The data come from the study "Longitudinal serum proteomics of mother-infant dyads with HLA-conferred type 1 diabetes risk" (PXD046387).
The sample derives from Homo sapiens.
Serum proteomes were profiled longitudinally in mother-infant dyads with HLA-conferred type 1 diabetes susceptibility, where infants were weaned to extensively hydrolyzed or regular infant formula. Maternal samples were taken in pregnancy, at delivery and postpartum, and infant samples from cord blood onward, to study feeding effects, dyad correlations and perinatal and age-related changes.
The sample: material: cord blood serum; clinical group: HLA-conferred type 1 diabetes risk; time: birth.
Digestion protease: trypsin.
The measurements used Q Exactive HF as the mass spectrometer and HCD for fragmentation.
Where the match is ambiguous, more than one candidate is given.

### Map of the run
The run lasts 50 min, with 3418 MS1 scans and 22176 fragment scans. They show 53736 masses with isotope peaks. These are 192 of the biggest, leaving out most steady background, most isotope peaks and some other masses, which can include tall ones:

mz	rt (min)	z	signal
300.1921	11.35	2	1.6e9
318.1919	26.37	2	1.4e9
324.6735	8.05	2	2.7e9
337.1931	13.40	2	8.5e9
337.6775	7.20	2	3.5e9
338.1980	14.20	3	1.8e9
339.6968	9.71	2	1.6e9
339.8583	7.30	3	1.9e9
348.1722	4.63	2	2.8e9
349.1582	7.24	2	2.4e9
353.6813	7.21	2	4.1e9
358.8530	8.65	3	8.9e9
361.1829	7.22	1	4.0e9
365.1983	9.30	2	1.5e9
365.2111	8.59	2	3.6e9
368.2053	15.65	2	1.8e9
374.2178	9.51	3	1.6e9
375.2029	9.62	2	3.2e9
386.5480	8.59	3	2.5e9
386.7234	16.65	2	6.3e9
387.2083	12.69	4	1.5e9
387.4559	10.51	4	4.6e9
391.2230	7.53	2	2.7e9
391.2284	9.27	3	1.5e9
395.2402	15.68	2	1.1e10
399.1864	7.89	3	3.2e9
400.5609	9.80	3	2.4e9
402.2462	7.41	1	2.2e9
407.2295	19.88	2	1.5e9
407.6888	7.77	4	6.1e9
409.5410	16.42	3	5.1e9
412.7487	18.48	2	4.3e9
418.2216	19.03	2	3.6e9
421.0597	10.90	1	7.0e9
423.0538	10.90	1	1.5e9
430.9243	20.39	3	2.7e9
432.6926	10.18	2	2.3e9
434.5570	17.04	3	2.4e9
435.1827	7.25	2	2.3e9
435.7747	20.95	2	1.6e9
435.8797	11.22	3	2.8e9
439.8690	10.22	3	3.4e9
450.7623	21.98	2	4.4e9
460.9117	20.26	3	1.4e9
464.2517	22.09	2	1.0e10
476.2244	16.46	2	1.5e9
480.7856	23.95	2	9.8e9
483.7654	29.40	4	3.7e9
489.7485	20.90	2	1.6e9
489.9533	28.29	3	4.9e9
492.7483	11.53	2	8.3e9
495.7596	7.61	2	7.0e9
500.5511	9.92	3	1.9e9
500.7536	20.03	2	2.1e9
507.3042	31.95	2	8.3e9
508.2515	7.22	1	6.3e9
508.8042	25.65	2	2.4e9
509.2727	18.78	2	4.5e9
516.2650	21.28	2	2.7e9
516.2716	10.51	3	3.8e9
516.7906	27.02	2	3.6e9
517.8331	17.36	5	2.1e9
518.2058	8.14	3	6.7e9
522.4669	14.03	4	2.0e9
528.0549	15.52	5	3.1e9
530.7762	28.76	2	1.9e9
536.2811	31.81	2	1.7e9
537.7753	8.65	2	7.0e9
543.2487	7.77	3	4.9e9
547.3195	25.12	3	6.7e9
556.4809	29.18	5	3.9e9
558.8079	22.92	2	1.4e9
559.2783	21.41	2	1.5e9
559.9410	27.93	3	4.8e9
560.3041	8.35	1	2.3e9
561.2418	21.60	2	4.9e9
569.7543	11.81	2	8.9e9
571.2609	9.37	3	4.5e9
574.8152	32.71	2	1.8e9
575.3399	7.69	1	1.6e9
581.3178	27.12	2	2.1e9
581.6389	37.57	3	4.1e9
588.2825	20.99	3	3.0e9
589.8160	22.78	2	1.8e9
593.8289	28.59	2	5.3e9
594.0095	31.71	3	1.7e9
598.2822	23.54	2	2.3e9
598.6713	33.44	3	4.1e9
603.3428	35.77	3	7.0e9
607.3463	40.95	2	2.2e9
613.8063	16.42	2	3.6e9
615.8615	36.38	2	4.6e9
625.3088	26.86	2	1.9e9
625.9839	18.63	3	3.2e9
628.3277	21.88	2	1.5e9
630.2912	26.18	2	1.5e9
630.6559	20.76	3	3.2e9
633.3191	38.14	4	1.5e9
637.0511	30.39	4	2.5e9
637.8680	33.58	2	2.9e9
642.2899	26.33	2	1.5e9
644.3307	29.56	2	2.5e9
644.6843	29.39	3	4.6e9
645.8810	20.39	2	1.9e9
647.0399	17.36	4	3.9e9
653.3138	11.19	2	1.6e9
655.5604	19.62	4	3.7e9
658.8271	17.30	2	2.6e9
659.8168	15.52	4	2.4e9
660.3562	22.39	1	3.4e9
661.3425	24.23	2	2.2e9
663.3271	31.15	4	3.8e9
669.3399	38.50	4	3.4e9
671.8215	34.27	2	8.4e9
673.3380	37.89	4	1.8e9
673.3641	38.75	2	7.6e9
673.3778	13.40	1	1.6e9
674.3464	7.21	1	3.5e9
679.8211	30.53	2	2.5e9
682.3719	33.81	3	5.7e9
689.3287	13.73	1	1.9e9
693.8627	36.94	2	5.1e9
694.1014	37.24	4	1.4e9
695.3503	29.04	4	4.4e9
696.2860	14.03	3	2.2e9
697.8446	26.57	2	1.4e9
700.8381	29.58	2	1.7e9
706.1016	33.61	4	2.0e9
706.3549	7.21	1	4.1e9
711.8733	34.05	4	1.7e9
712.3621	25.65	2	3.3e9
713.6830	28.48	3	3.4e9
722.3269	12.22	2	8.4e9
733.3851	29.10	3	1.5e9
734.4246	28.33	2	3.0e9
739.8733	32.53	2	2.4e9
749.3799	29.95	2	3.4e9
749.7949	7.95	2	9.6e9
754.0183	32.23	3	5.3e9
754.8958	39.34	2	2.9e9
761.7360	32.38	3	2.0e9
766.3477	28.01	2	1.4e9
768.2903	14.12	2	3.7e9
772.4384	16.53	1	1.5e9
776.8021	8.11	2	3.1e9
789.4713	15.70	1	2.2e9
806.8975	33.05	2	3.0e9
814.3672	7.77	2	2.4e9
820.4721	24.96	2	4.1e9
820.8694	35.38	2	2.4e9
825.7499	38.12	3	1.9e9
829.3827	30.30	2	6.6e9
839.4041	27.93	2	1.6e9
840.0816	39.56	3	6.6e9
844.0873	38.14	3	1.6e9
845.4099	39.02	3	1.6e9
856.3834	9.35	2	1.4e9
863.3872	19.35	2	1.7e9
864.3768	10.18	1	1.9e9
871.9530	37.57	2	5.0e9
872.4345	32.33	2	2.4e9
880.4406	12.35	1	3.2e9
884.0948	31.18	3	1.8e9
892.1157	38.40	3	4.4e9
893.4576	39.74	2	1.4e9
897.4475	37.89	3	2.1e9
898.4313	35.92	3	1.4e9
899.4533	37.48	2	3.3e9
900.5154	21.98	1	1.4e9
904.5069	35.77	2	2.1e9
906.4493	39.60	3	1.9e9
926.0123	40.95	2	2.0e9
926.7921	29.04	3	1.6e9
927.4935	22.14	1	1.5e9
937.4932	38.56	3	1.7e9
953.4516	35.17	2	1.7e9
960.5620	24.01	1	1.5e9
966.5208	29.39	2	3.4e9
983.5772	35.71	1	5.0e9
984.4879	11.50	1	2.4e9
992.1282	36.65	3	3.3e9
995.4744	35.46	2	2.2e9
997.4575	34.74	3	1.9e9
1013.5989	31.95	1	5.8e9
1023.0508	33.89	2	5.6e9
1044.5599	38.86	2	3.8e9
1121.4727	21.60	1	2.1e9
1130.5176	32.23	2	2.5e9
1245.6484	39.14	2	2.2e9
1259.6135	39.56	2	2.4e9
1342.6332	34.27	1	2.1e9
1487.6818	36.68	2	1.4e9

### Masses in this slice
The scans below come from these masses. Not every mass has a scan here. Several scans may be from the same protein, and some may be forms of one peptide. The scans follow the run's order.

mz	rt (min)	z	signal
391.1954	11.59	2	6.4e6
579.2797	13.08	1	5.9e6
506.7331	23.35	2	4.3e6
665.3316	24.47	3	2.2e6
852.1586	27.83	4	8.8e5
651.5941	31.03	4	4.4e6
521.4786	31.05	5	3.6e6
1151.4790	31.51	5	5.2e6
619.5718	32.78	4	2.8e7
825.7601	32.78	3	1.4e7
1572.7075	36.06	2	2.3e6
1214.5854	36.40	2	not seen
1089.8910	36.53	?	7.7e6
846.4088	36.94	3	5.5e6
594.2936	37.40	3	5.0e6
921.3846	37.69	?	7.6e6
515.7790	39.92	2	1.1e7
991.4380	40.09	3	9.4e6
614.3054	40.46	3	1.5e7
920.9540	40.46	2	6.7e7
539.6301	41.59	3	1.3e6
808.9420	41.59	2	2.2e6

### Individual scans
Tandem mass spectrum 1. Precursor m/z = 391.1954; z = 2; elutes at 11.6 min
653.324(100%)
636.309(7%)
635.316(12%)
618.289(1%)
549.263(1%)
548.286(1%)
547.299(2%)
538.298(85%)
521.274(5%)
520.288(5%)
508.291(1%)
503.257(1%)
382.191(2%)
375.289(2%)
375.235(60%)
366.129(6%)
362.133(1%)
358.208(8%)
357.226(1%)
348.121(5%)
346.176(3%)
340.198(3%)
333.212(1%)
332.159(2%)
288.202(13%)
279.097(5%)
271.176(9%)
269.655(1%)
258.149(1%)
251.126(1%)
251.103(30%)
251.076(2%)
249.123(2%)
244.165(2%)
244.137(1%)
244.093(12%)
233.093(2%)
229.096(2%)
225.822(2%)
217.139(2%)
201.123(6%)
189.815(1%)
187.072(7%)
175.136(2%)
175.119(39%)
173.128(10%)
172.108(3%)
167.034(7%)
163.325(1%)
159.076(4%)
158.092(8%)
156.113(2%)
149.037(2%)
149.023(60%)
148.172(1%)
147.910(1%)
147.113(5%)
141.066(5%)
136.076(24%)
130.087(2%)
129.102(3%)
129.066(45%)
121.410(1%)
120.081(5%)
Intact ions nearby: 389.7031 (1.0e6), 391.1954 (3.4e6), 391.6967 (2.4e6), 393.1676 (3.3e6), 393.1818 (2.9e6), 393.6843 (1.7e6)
What each peak is: 175.119: y1 +R; 288.202: y2 +L; 375.235: y3 +S; 538.298: y4 +Y; 269.655: y4 2+; 653.324: y5 +D; 129.066: b2 +GA; 244.093: b3 +D; 158.092: y1-NH3; 271.176: y2-NH3; 357.226: y3-H2O; 358.208: y3-NH3; 520.288: y4-H2O; 521.274: y4-NH3; 635.316: y5-H2O; 382.191: precursor-H2O 2+; 159.076: internal-AD-CO; 173.128: internal-SL-CO; 187.072: internal-AD; 201.123: internal-SL; 233.093: internal-YS-H2O; 251.103: internal-YS; 279.097: internal-DY; 348.121: internal-DYS-H2O; 366.129: internal-DYS; 136.076: imm Y
Candidate peptides:
1) GADYSLR | secure
Protein: Fibrinogen alpha chain (FGA, P02671)

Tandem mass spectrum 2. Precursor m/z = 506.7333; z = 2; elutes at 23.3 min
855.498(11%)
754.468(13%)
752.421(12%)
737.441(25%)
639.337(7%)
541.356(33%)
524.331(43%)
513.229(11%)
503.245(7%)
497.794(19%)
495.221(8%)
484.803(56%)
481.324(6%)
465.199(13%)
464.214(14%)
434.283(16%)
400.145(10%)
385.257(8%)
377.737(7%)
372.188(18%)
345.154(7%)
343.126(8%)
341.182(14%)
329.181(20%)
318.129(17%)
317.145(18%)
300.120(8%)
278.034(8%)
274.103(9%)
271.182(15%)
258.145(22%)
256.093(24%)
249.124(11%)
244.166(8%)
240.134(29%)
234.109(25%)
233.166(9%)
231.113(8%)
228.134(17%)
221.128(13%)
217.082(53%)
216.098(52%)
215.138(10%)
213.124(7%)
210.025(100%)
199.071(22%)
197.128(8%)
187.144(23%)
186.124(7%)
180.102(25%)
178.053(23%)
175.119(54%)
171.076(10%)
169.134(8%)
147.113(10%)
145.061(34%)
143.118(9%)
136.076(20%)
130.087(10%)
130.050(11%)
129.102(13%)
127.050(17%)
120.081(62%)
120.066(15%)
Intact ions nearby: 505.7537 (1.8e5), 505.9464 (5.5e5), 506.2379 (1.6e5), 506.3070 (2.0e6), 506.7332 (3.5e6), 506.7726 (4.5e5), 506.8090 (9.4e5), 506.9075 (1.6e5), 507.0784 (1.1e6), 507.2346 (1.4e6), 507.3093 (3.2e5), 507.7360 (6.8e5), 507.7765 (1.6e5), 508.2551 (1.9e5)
What each peak is: 120.066: y1 +T; 234.109: y2 +N; 145.061: b2 +GS; 274.103: b3 +E; 216.098: y2-H2O; 217.082: y2-NH3; 317.145: y3-H2O; 318.129: y3-NH3; 464.214: y4-H2O; 465.199: y4-NH3; 127.050: b2-H2O; 256.093: b3-H2O; 343.126: b4-H2O; 400.145: b5-H2O; 513.229: b6-H2O; 240.134: internal-SGI-H2O; 258.145: internal-SGI; 120.081: imm F
Candidate peptides:
1) GSESGIFTNT | favoured
Protein: Fibrinogen alpha chain (FGA, P02671), if the peptide is right

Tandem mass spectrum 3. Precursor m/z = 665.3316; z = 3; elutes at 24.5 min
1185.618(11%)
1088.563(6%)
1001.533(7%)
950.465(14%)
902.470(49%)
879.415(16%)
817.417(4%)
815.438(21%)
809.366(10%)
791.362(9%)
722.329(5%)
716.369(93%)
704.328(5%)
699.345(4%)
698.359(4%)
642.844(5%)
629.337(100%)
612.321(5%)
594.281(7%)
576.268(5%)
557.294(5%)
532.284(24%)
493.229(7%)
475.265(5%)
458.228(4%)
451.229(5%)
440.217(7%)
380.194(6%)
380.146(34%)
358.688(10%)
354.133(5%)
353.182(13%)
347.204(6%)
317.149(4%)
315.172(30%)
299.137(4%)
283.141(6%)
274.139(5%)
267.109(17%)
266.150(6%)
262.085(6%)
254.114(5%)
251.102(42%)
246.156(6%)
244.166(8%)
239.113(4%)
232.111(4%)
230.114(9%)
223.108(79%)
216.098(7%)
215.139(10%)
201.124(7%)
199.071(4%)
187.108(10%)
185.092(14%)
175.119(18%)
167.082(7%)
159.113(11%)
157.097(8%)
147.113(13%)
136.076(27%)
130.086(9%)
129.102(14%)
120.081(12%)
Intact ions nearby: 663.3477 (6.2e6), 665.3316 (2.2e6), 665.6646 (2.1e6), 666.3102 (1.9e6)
What each peak is: 175.119: y1 +R; 246.156: y2 +A; 347.204: y3 +T; 475.265: y4 +Q; 532.284: y5 +G; 629.337: y6 +P; 315.172: y6 2+; 716.369: y7 +S; 358.688: y7 2+; 815.438: y8 +V; 902.470: y9 +S; 1001.533: y10 +V; 1088.563: y11 +S; 251.102: b2 +SY; 380.146: b3 +E; 493.229: b4 +L; 594.281: b5 +T; 722.329: b6 +Q; 698.359: y7-H2O; 699.345: y7-NH3; 576.268: b5-H2O; 704.328: b6-H2O; 223.108: a2; 157.097: internal-PS-CO; 159.113: internal-SV-CO; 167.082: internal-PS-H2O; 185.092: internal-PS; 187.108: internal-SV; 215.139: internal-LT; 230.114: internal-TQ; 274.139: internal-SSV; 283.141: internal-PGQ; 458.228: internal-PSSVS; 557.294: internal-PSSVSV; 136.076: imm Y
Candidate peptides:
1) SYELTQPSSVSVSPGQTAR | probable
Protein: Immunoglobulin lambda variable 3-27 (IGLV3-27, P01718)

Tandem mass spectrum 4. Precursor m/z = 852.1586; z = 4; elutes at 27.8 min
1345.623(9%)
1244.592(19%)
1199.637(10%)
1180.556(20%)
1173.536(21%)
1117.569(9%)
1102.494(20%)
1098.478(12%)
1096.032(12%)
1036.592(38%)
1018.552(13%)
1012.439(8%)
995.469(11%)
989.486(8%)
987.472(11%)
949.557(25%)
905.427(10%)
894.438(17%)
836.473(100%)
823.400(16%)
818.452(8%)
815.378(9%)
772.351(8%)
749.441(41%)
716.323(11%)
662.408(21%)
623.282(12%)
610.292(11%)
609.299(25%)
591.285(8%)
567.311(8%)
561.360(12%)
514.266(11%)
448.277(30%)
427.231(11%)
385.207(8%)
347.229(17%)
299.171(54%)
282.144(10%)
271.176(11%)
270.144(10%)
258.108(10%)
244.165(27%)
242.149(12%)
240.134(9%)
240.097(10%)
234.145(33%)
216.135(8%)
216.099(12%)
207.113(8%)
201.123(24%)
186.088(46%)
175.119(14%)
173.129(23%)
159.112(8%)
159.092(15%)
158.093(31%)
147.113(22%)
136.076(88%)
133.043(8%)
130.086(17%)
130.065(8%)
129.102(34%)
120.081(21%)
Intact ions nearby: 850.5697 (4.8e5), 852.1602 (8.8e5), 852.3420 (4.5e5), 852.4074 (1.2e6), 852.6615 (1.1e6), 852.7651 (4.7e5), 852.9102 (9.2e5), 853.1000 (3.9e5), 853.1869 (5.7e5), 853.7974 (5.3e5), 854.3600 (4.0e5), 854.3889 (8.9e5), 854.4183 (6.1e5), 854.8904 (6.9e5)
What each peak is: 147.113: y1 +K; 234.145: y2 +S; 347.229: y3 +L; 448.277: y4 +T; 561.360: y5 +L; 662.408: y6 +T; 749.441: y7 +S; 836.473: y8 +S; 949.557: y9 +L; 1036.592: y10 +S; 1096.032: y20 2+; 186.088: b2 +NA; 299.171: b3 +L; 427.231: b4 +Q; 514.266: b5 +S; 129.102: y1-H2O; 130.086: y1-NH3; 216.135: y2-H2O; 1244.592: y23-H2O 2+; 282.144: b3-NH3; 1012.439: b10-NH3; 1098.478: b11-H2O; 158.093: a2; 271.176: a3; 173.129: internal-VT-CO; 201.123: internal-VT; 216.099: internal-QS; 240.097: internal-QE-H2O; 242.149: internal-LQ; 258.108: internal-QE; 136.076: imm Y
Candidate peptides:
1) NALQSGNSQESVTEQDSKDSTYSLSSTLTLSK | secure
Protein: Immunoglobulin kappa light chain (P0DOX7) (or a close relative)

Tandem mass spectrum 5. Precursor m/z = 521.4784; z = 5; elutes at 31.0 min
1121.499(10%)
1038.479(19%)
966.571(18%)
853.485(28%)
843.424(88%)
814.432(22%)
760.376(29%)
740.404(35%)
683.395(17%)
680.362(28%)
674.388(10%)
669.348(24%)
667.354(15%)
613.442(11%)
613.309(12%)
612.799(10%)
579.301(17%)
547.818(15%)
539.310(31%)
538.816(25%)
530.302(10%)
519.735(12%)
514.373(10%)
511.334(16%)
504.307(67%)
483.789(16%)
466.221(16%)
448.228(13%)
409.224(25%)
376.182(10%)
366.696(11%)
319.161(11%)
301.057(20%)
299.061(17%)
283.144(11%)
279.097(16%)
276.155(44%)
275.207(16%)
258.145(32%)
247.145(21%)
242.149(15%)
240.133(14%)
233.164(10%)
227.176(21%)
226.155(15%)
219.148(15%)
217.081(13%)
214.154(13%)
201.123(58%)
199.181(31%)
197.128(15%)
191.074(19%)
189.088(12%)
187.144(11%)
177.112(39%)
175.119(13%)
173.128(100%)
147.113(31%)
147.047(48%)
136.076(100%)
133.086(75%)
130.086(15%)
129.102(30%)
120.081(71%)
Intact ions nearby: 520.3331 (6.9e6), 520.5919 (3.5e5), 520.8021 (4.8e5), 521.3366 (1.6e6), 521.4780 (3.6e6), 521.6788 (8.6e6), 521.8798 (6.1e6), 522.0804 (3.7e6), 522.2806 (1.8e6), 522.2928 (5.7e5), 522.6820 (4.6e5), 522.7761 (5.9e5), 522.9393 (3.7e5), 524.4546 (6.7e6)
What each peak is: 147.113: y1 +K; 275.207: y2 +K; 511.334: y4 +HV; 740.404: y6 +ND; 853.485: y7 +I; 966.571: y8 +L; 483.789: y8 2+; 547.818: y9 2+ +Q; 683.395: y12 2+ +GTI; 613.309: b5; 760.376: b6 +F; 519.735: b8 2+ +YD; 129.102: y1-H2O; 130.086: y1-NH3; 538.816: y9-H2O 2+; 539.310: y9-NH3 2+; 674.388: y12-H2O 2+; 1121.499: b9-H2O; 233.164: a2; 240.133: internal-TVG-H2O; 258.145: internal-TVG; 120.081: imm F; 136.076: imm Y
Candidate peptides:
1) LFHTNFYDTVGTIQLINDHVKK | secure
Protein: Kallistatin (SERPINA4, P29622)

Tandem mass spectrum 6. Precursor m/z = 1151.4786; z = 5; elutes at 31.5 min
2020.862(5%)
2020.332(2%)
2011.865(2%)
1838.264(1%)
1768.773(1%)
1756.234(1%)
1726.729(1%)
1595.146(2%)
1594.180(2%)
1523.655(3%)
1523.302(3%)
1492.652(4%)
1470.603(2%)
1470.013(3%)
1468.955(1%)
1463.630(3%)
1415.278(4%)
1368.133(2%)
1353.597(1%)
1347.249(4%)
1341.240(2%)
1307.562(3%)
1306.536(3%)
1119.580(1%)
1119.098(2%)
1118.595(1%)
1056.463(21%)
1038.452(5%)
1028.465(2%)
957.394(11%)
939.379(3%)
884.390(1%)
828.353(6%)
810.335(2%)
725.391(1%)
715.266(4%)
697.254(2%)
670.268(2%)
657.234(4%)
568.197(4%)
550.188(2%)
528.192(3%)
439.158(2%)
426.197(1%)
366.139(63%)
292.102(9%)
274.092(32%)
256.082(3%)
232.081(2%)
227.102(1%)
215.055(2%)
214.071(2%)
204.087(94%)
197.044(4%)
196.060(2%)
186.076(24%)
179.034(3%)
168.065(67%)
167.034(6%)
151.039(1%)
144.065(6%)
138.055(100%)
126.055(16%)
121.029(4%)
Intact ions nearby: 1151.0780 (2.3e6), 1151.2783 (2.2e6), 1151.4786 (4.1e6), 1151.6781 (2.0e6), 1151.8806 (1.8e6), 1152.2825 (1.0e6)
What each peak is: 439.158: b4; 568.197: b5 +E; 715.266: b6 +F; 828.353: b7 +L; 957.394: b8 +E; 1056.463: b9 +V; 1353.597: b12 +PEA; 550.188: b5-H2O; 697.254: b6-H2O; 810.335: b7-H2O; 939.379: b8-H2O; 1038.452: b9-H2O; 1463.630: b13-H2O; 1028.465: a9; 138.055: ox HexNAc fragment; 144.065: ox HexNAc fragment; 168.065: ox HexNAc-2H2O; 186.076: ox HexNAc-H2O; 204.087: ox HexNAc; 366.139: ox HexHexNAc; 528.192: ox Hex2HexNAc; 1347.249: Y1 3+; 1468.955: Y3 3+; 227.102: internal-PE; 426.197: internal-PEAQ; 670.268: internal-PEAQED
Candidate peptides:
1) EGDHEFLEVPEAQEDVEATFPVHQPGNYSC[+57.0215]SYR carrying about 1915 Da of N-glycan of unsettled composition, taking the precursor as the M+2 isotope peak | probable
Protein: Alpha-1B-glycoprotein (A1BG, P04217)

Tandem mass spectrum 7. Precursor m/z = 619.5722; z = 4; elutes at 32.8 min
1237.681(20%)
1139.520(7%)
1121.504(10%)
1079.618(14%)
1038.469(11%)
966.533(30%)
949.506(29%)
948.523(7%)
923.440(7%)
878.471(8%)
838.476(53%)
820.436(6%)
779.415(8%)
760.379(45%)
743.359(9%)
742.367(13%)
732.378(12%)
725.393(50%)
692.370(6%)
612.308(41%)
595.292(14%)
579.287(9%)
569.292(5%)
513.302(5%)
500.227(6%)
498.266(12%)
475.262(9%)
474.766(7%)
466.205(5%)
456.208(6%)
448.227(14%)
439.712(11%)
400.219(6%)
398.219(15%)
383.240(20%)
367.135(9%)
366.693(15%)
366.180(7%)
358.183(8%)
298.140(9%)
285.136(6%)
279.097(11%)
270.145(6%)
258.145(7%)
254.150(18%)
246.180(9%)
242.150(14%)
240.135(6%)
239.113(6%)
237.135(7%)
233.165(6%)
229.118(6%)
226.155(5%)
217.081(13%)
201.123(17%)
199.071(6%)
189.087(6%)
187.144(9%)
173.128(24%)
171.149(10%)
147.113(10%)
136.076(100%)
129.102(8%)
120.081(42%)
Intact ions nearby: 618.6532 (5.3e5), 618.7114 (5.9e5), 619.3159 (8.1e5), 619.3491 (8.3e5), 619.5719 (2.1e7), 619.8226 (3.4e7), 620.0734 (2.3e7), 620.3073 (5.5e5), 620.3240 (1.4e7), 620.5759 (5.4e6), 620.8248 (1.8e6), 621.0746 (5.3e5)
Against scan 5, this peptide measures about 128.10 Da lighter. Recurring here: that scan's b6 and y1. Shifted by that mass: scan 5's y4 to 383.240 (y3 here), y6 to 612.308 (y5 here), y7 to 725.393 (y6 here), y8 to 838.476 (y7 here).
What each peak is: 147.113: y1 +K; 246.180: y2 +V; 383.240: y3 +H; 498.266: y4 +D; 612.308: y5 +N; 725.393: y6 +I; 838.476: y7 +L; 966.533: y8 +Q; 1079.618: y9 +I; 1237.681: y11 +GT; 398.219: b3 +LFH; 760.379: b6 +TNF; 923.440: b7 +Y; 1038.469: b8 +D; 1139.520: b9 +T; 129.102: y1-H2O; 948.523: y8-H2O; 949.506: y8-NH3; 474.766: y8-H2O 2+; 475.262: y8-NH3 2+; 595.292: b5-H2O; 742.367: b6-H2O; 1121.504: b9-H2O; 233.165: a2; 732.378: a6; 173.128: internal-TV-CO; 189.087: internal-DT-CO; 199.071: internal-DT-H2O; 201.123: internal-TV; 217.081: internal-DT; 237.135: internal-HV; 239.113: internal-HT; 240.135: internal-TVG-H2O; 242.150: internal-IQ; 258.145: internal-TVG; 279.097: internal-YD; 285.136: internal-FH; 367.135: internal-NDH; 400.219: internal-GTIQ; 466.205: internal-NDHV; 500.227: internal-FHTN; 120.081: imm F; 136.076: imm Y
Candidate peptides:
1) LFHTNFYDTVGTIQLINDHVK | secure
Protein: Kallistatin (SERPINA4, P29622)

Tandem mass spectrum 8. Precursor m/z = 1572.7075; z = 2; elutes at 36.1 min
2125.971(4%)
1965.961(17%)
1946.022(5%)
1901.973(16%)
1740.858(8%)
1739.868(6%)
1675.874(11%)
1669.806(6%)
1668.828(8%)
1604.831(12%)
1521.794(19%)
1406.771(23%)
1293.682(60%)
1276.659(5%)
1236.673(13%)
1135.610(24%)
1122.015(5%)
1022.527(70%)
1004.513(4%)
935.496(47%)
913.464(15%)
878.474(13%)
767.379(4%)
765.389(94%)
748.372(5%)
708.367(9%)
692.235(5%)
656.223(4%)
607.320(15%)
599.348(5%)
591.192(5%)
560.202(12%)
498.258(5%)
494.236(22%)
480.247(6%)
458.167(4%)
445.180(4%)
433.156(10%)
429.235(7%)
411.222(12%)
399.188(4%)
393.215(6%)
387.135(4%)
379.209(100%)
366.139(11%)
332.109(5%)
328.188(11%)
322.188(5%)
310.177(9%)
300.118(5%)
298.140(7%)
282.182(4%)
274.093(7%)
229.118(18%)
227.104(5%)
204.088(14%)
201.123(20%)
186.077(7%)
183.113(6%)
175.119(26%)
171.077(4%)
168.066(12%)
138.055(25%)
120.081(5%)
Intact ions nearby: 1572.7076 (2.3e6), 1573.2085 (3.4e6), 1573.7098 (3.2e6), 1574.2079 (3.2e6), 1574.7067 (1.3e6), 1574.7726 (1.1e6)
What each peak is: 175.119: y1 +R; 322.188: y2 +F; 379.209: y3 +G; 494.236: y4 +D; 607.320: y5 +L; 708.367: y6 +T; 765.389: y7 +G; 878.474: y8 +I; 935.496: y9 +G; 1022.527: y10 +S; 1135.610: y11 +L; 1293.682: y13 +GT; 1406.771: y14 +L; 1521.794: y15 +D; 1668.828: y16 +M[+15.9949]; 1739.868: y17 +A; 1965.961: y19 +PE; 229.118: b2 +EV; 328.188: b3 +V; 429.235: b4 +T; 1004.513: y10-H2O; 1276.659: y13-NH3; 1604.831: y16-CH4SO; 1675.874: y17-CH4SO; 1901.973: y19-CH4SO; 310.177: b3-H2O; 411.222: b4-H2O; 498.258: b5-H2O; 201.123: a2; 227.104: internal-PE; 298.140: internal-PEA; 332.109: internal-SED; 387.135: internal-C[+57.0215]PE; 433.156: internal-TSED; 458.167: internal-C[+57.0215]PEA; 560.202: internal-PEAM[+15.9949]D; 120.081: imm F; 1740.858: y17 isotope
Candidate peptides:
1) EVVTSEDGSDC[+57.0215]PEAM[+15.9949]DLGTLSGIGTLDGFR | secure
Protein: Fibrinogen alpha chain (FGA, P02671)

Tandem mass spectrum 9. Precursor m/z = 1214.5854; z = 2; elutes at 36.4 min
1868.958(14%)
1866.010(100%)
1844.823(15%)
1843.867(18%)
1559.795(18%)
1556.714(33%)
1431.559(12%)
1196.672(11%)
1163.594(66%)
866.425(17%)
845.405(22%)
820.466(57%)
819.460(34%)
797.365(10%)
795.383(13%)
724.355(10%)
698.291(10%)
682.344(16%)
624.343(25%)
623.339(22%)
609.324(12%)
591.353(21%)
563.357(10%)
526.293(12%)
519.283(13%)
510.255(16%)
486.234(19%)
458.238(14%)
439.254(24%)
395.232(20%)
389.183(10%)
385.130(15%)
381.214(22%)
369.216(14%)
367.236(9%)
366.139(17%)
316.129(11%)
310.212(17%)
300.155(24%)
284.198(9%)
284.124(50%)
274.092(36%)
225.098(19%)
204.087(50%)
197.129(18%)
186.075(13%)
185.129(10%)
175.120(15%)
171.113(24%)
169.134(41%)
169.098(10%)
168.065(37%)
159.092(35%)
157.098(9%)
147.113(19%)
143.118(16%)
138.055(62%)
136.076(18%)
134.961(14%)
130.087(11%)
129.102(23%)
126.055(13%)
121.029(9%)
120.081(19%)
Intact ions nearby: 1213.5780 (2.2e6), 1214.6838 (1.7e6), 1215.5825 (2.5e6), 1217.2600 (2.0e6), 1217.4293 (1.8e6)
What each peak is: 147.113: y1 +K; 519.283: y5; 682.344: y6 +Y; 845.405: y7 +Y; 1556.714: y14; 1843.867: y17 +SSI; 171.113: b2 +GL; 300.155: b3 +E; 486.234: b4 +W; 129.102: y1-H2O; 130.087: y1-NH3; 143.118: a2; 458.238: a4; 136.076: imm Y; 159.092: imm W
Candidate peptides:
1) GLEWVSSISSSSSYIYYADSVK | probable
Protein: Immunoglobulin heavy variable 3-21 (IGHV3-21, A0A0B4J1V1)

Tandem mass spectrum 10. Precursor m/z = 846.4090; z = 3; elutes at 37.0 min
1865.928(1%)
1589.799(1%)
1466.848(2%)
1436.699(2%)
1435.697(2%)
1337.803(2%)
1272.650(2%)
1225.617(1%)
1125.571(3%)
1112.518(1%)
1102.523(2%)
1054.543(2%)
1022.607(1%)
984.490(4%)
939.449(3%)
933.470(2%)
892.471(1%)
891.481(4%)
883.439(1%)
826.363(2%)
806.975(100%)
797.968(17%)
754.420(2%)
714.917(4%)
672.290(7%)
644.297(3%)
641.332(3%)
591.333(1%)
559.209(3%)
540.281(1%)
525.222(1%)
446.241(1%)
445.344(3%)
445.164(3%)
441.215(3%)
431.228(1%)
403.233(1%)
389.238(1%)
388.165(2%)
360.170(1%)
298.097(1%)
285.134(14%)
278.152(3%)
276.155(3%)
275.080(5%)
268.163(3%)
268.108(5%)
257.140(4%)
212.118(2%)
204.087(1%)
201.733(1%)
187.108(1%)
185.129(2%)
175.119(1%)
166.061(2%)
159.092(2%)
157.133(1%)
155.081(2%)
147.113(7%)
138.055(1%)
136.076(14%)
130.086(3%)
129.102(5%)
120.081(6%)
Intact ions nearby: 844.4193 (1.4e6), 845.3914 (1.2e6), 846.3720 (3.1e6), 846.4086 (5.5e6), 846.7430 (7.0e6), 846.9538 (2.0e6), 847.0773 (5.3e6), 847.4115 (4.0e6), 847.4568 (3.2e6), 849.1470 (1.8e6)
What each peak is: 147.113: y1 +K; 278.152: y2 +M; 441.215: y3 +Y; 540.281: y4 +V; 641.332: y5 +T; 754.420: y6 +I; 891.481: y7 +H; 446.241: y7 2+; 1054.543: y8 +Y; 1125.571: y9 +A; 1272.650: y10 +F; 1435.697: y11 +Y; 1865.928: y15; 933.470: y15 2+; 285.134: b2 +FH; 445.164: b3 +C[+57.0215]; 559.209: b4 +N; 672.290: b5 +I; 826.363: b7 +PG; 939.449: b8 +L; 1102.523: b9 +Y; 129.102: y1-H2O; 130.086: y1-NH3; 257.140: a2; 644.297: a5; 268.163: internal-IPG; 388.165: internal-C[+57.0215]NI; 431.228: internal-PGLY; 525.222: internal-HC[+57.0215]NI; 120.081: imm F; 136.076: imm Y; 1436.699: y11 isotope
Candidate peptides:
1) FHC[+57.0215]NIPGLYYFAYHITVYMK | secure
Protein: Adiponectin (ADIPOQ, Q15848)

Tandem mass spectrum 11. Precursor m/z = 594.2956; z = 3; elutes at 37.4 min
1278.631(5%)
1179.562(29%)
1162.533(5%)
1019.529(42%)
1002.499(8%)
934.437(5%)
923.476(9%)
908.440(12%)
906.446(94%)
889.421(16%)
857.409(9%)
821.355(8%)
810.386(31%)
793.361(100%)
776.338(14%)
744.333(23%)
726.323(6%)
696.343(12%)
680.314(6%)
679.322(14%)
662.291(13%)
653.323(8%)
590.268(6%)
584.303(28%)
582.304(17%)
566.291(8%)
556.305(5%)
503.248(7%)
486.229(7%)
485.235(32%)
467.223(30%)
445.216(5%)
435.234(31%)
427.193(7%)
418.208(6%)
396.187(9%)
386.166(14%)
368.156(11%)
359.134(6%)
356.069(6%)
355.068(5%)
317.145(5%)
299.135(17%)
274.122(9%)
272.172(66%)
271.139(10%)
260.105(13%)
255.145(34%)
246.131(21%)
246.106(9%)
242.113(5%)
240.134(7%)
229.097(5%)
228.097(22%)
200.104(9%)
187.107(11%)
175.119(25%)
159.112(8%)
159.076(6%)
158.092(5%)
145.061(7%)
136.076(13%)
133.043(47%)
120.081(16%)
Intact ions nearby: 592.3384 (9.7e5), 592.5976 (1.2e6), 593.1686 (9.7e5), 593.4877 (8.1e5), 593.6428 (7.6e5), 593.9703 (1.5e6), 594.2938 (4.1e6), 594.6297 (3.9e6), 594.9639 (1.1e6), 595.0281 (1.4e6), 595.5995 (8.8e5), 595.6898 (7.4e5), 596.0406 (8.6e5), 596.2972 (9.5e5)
What each peak is: none
Candidate peptides: no peptide assigned

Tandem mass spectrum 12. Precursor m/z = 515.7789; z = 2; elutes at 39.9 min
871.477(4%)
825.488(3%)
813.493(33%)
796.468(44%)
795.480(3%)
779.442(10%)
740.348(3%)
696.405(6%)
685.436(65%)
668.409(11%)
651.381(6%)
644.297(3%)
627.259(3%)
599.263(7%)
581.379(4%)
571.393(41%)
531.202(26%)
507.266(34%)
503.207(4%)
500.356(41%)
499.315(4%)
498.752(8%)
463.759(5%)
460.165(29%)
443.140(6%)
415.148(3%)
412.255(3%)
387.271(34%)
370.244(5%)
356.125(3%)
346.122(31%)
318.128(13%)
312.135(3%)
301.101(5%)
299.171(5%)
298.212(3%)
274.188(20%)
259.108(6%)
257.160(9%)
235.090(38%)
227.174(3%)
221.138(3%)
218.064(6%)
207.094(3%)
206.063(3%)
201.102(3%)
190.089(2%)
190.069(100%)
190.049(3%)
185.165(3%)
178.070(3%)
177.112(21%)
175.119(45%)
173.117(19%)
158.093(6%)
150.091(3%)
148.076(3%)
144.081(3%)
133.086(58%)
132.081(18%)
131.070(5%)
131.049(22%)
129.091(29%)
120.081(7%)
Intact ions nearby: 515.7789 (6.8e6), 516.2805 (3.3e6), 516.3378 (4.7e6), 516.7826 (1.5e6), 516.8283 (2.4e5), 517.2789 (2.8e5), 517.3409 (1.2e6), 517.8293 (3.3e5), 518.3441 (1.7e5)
What each peak is: 175.119: y1 +R; 274.188: y2 +V; 387.271: y3 +L; 571.393: y5 +LA; 460.165: b4; 158.093: y1-NH3; 257.160: y2-NH3; 370.244: y3-NH3; 443.140: b4-NH3; 627.259: b6-NH3; 740.348: b7-NH3; 507.266: precursor-NH3 2+; 298.212: internal-LAL
Candidate peptides:
1) QSDELALVR | uncertain
2) QSDEALLVR | outside chance
The peaks leave doubt about the order of one residue pair.
Protein: Ribosome-binding protein 1 (RRBP1, Q9P2E9), if the peptide is right

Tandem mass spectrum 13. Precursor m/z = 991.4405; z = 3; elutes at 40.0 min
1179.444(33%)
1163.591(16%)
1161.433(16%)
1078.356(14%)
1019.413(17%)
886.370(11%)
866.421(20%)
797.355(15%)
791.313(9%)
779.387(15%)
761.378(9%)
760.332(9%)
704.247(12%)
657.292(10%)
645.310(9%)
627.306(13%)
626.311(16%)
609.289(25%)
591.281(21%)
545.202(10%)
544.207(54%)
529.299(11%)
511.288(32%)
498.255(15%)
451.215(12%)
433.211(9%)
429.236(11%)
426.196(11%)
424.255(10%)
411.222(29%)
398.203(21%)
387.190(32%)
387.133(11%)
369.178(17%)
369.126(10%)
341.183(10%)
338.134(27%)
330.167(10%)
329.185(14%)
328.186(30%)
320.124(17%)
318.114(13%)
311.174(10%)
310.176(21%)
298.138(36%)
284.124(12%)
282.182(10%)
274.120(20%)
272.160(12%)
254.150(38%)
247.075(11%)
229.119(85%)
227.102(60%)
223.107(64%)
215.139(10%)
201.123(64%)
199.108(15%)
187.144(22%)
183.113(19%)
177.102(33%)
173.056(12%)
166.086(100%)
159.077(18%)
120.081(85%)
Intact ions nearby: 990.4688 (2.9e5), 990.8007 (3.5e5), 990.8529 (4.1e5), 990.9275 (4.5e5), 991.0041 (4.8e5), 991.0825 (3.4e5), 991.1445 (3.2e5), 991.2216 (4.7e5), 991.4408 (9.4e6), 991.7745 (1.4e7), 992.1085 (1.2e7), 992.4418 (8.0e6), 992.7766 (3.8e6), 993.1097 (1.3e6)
Against scan 8, this peptide measures about 172.10 Da lighter. The peaks in common include scan 8's b2, b3 and b4.
What each peak is: 166.086: y1 +F; 223.107: y2 +G; 338.134: y3 +D; 451.215: y4 +L; 609.289: y6 +GT; 779.387: y8 +GI; 866.421: y9 +S; 229.119: b2 +EV; 328.186: b3 +V; 429.236: b4 +T; 645.310: b6 +SE; 760.332: b7 +D; 1019.413: b10 +GSD; 1179.444: b11 +C[+57.0215]; 320.124: y3-H2O; 433.211: y4-H2O; 591.281: y6-H2O; 761.378: y8-H2O; 310.176: b3-H2O; 411.222: b4-H2O; 498.255: b5-H2O; 627.306: b6-H2O; 886.370: b9-H2O; 1161.433: b11-H2O; 201.123: a2; 159.077: internal-GT; 173.056: internal-DG; 187.144: internal-TL-CO; 199.108: internal-PE-CO; 215.139: internal-TL; 227.102: internal-PE; 247.075: internal-MD; 254.150: internal-LGT-H2O; 272.160: internal-LGT; 298.138: internal-PEA; 318.114: internal-AMD; 330.167: internal-TLD; 387.133: internal-C[+57.0215]PE; 387.190: internal-DLGT; 544.207: internal-PEAMD; 657.292: internal-PEAMDL; 120.081: imm F
Candidate peptides:
1) EVVTSEDGSDC[+57.0215]PEAMDLGTLSGIGTLDGF | secure
Protein: Fibrinogen alpha chain (FGA, P02671)

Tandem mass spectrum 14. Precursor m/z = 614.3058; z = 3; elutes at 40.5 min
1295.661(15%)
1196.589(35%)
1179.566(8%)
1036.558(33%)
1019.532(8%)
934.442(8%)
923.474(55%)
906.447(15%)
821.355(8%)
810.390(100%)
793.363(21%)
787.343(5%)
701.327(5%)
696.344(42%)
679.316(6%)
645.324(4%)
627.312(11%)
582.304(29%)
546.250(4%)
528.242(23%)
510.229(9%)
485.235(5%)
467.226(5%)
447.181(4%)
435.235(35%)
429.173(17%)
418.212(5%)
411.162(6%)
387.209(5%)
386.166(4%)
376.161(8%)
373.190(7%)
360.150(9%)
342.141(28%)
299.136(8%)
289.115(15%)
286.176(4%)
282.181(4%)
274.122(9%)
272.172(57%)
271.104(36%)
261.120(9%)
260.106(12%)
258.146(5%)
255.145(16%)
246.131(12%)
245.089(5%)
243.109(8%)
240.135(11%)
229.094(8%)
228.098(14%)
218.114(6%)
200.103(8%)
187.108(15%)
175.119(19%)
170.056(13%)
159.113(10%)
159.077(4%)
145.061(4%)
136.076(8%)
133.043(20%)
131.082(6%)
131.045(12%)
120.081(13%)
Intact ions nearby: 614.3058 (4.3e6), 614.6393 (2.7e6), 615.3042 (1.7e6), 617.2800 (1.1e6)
What each peak is: 175.119: y1 +R; 272.172: y2 +P; 435.235: y3 +Y; 582.304: y4 +F; 696.344: y5 +N; 810.390: y6 +N; 923.474: y7 +L; 1036.558: y8 +L; 1196.589: y9 +C[+57.0215]; 1295.661: y10 +V; 131.045: b1 +[+43.0058]-S; 289.115: b3 +GT; 360.150: b4 +A; 447.181: b5 +S; 546.250: b6 +V; 645.324: b7 +V; 255.145: y2-NH3; 418.212: y3-NH3; 679.316: y5-NH3; 793.363: y6-NH3; 906.447: y7-NH3; 1019.532: y8-NH3; 1179.566: y9-NH3; 170.056: b2-H2O; 271.104: b3-H2O; 342.141: b4-H2O; 429.173: b5-H2O; 528.242: b6-H2O; 627.312: b7-H2O; 787.343: b8-H2O; 261.120: a3; 131.082: internal-GT-CO; 159.077: internal-GT; 159.113: internal-SV-CO; 187.108: internal-SV; 229.094: internal-NN; 240.135: internal-ASV-H2O; 258.146: internal-ASV; 260.106: internal-VC[+57.0215]; 274.122: internal-C[+57.0215]L; 286.176: internal-SVV; 373.190: internal-VC[+57.0215]L; 376.161: internal-NNF; 387.209: internal-C[+57.0215]LL; 120.081: imm F; 133.043: imm C(cam); 136.076: imm Y
Candidate peptides:
1) [+43.0058]-SGTASVVC[+57.0215]LLNNFYPR | probable
Protein: Immunoglobulin kappa light chain (P0DOX7) (or a close relative)

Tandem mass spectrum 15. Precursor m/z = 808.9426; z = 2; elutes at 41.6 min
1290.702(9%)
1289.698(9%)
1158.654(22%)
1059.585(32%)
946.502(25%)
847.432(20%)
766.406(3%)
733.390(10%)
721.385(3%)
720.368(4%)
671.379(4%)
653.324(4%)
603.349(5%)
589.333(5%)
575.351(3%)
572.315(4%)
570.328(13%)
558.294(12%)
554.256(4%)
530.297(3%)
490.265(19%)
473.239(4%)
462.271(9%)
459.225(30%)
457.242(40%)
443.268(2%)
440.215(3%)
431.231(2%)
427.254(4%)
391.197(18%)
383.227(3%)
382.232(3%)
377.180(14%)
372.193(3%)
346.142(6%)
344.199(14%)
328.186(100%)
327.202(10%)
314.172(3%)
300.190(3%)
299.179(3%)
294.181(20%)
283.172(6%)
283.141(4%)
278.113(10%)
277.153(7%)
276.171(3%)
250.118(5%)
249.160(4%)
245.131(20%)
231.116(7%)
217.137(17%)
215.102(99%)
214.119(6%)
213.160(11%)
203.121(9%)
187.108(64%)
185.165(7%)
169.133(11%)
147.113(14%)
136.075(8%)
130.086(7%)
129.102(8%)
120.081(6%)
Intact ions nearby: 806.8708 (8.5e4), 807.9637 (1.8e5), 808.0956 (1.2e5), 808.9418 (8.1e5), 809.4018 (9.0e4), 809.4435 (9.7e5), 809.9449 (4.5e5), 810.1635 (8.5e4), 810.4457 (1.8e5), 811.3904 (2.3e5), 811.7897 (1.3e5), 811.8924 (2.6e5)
What each peak is: 147.113: y1 +K; 294.181: y2 +F; 457.242: y3 +Y; 570.328: y4 +I; 733.390: y5 +Y; 847.432: y6 +N; 946.502: y7 +V; 1059.585: y8 +L; 530.297: y8 2+; 1158.654: y9 +V; 1289.698: y10 +M; 215.102: b2 +DV; 328.186: b3 +L; 459.225: b4 +M; 558.294: b5 +V; 671.379: b6 +L; 129.102: y1-H2O; 130.086: y1-NH3; 276.171: y2-H2O; 277.153: y2-NH3; 440.215: y3-NH3; 187.108: a2; 300.190: a3; 431.231: a4; 185.165: internal-VL-CO; 203.121: internal-MV-CO; 213.160: internal-VL; 214.119: internal-VN; 217.137: internal-LM-CO; 231.116: internal-MV; 245.131: internal-LM; 250.118: internal-NY-CO; 278.113: internal-NY; 327.202: internal-LVN; 344.199: internal-VLM; 377.180: internal-VNY; 391.197: internal-NYI; 443.268: internal-VLMV; 490.265: internal-LVNY; 554.256: internal-NYIY; 120.081: imm F; 136.075: imm Y; 1290.702: y10 isotope
Candidate peptides:
1) DVLMVLVNYIYFK | secure
Protein: Kallistatin (SERPINA4, P29622)

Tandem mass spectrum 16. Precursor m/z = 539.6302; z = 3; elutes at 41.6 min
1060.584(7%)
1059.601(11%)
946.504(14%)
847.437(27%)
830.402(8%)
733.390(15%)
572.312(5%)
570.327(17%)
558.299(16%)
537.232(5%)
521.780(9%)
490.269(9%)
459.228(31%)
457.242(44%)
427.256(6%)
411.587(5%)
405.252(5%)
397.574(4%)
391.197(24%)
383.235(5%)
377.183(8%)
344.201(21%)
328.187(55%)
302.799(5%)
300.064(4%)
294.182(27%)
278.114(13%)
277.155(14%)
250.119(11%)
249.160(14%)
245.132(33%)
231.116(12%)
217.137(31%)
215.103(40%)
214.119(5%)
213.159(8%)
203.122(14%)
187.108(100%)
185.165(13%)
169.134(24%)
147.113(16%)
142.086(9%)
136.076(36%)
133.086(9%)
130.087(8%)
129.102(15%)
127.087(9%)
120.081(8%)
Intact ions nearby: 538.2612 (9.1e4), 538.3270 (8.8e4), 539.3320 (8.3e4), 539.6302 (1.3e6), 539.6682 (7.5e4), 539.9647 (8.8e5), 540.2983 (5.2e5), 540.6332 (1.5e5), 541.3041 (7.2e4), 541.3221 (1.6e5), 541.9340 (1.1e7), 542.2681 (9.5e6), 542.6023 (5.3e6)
Same neutral mass as scan 15, in a different charge state and at about the same time. Shared peaks include scan 15's b5, y1, y2, y3, y4, y5, y6 and y7.
What each peak is: 147.113: y1 +K; 294.182: y2 +F; 457.242: y3 +Y; 570.327: y4 +I; 733.390: y5 +Y; 847.437: y6 +N; 946.504: y7 +V; 215.103: b2 +DV; 328.187: b3 +L; 459.228: b4 +M; 558.299: b5 +V; 129.102: y1-H2O; 130.087: y1-NH3; 277.155: y2-NH3; 830.402: y6-NH3; 521.780: y8-NH3 2+; 187.108: a2; 185.165: internal-VL-CO; 203.122: internal-MV-CO; 213.159: internal-VL; 214.119: internal-VN; 217.137: internal-LM-CO; 231.116: internal-MV; 245.132: internal-LM; 250.119: internal-NY-CO; 278.114: internal-NY; 344.201: internal-VLM; 377.183: internal-VNY; 391.197: internal-NYI; 490.269: internal-LVNY; 120.081: imm F; 136.076: imm Y
Candidate peptides:
1) DVLMVLVNYIYFK | secure
Protein: Kallistatin (SERPINA4, P29622)

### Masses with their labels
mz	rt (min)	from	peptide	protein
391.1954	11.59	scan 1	GADYSLR	FGA
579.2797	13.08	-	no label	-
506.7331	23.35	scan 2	GSESGIFTNT (uncertain)	FGA, if the peptide is right
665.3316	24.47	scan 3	SYELTQPSSVSVSPGQTAR	IGLV3-27
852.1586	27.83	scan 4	NALQSGNSQESVTEQDSKDSTYSLSSTLTLSK	Immunoglobulin kappa light chain (P0DOX7) (or a close relative)
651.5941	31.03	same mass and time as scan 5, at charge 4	LFHTNFYDTVGTIQLINDHVKK	SERPINA4
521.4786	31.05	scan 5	LFHTNFYDTVGTIQLINDHVKK	SERPINA4
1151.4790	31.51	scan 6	EGDHEFLEVPEAQEDVEATFPVHQPGNYSC[+57.0215]SYR with an N-glycan of about 1915 Da, composition not settled, taking the precursor as the M+2 isotope peak	A1BG
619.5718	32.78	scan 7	LFHTNFYDTVGTIQLINDHVK	SERPINA4
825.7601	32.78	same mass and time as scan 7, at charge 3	LFHTNFYDTVGTIQLINDHVK	SERPINA4
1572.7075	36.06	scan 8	EVVTSEDGSDC[+57.0215]PEAM[+15.9949]DLGTLSGIGTLDGFR	FGA
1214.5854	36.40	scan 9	GLEWVSSISSSSSYIYYADSVK	IGHV3-21
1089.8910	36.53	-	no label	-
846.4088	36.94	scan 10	FHC[+57.0215]NIPGLYYFAYHITVYMK	ADIPOQ
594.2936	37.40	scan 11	no label	-
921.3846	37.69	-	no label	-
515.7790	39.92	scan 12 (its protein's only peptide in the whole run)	QSDELALVR (only a guess)	RRBP1, if the peptide is right (rests on one peptide)
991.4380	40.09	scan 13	EVVTSEDGSDC[+57.0215]PEAMDLGTLSGIGTLDGF	FGA
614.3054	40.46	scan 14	[+43.0058]-SGTASVVC[+57.0215]LLNNFYPR	Immunoglobulin kappa light chain (P0DOX7) (or a close relative)
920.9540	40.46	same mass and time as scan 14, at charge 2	[+43.0058]-SGTASVVC[+57.0215]LLNNFYPR	Immunoglobulin kappa light chain (P0DOX7) (or a close relative)
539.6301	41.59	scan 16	DVLMVLVNYIYFK	SERPINA4
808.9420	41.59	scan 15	DVLMVLVNYIYFK	SERPINA4

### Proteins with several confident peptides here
- Scans 1, 8 and 13: 3 peptides of Fibrinogen alpha chain (FGA, P02671). These scans cover residues 481-510 and 848-854 of its 866 residues. Scan 2 may belong here too.
- Scans 4 and 14: 2 peptides of Immunoglobulin kappa light chain (P0DOX7). These scans cover residues 127-142 and 152-183 of its 214 residues. Each could also come from a close relative.
- Scans 5, 7, 15 and 16: 3 peptides of Kallistatin (SERPINA4, P29622). These scans cover residues 167-188 and 204-216 of its 427 residues.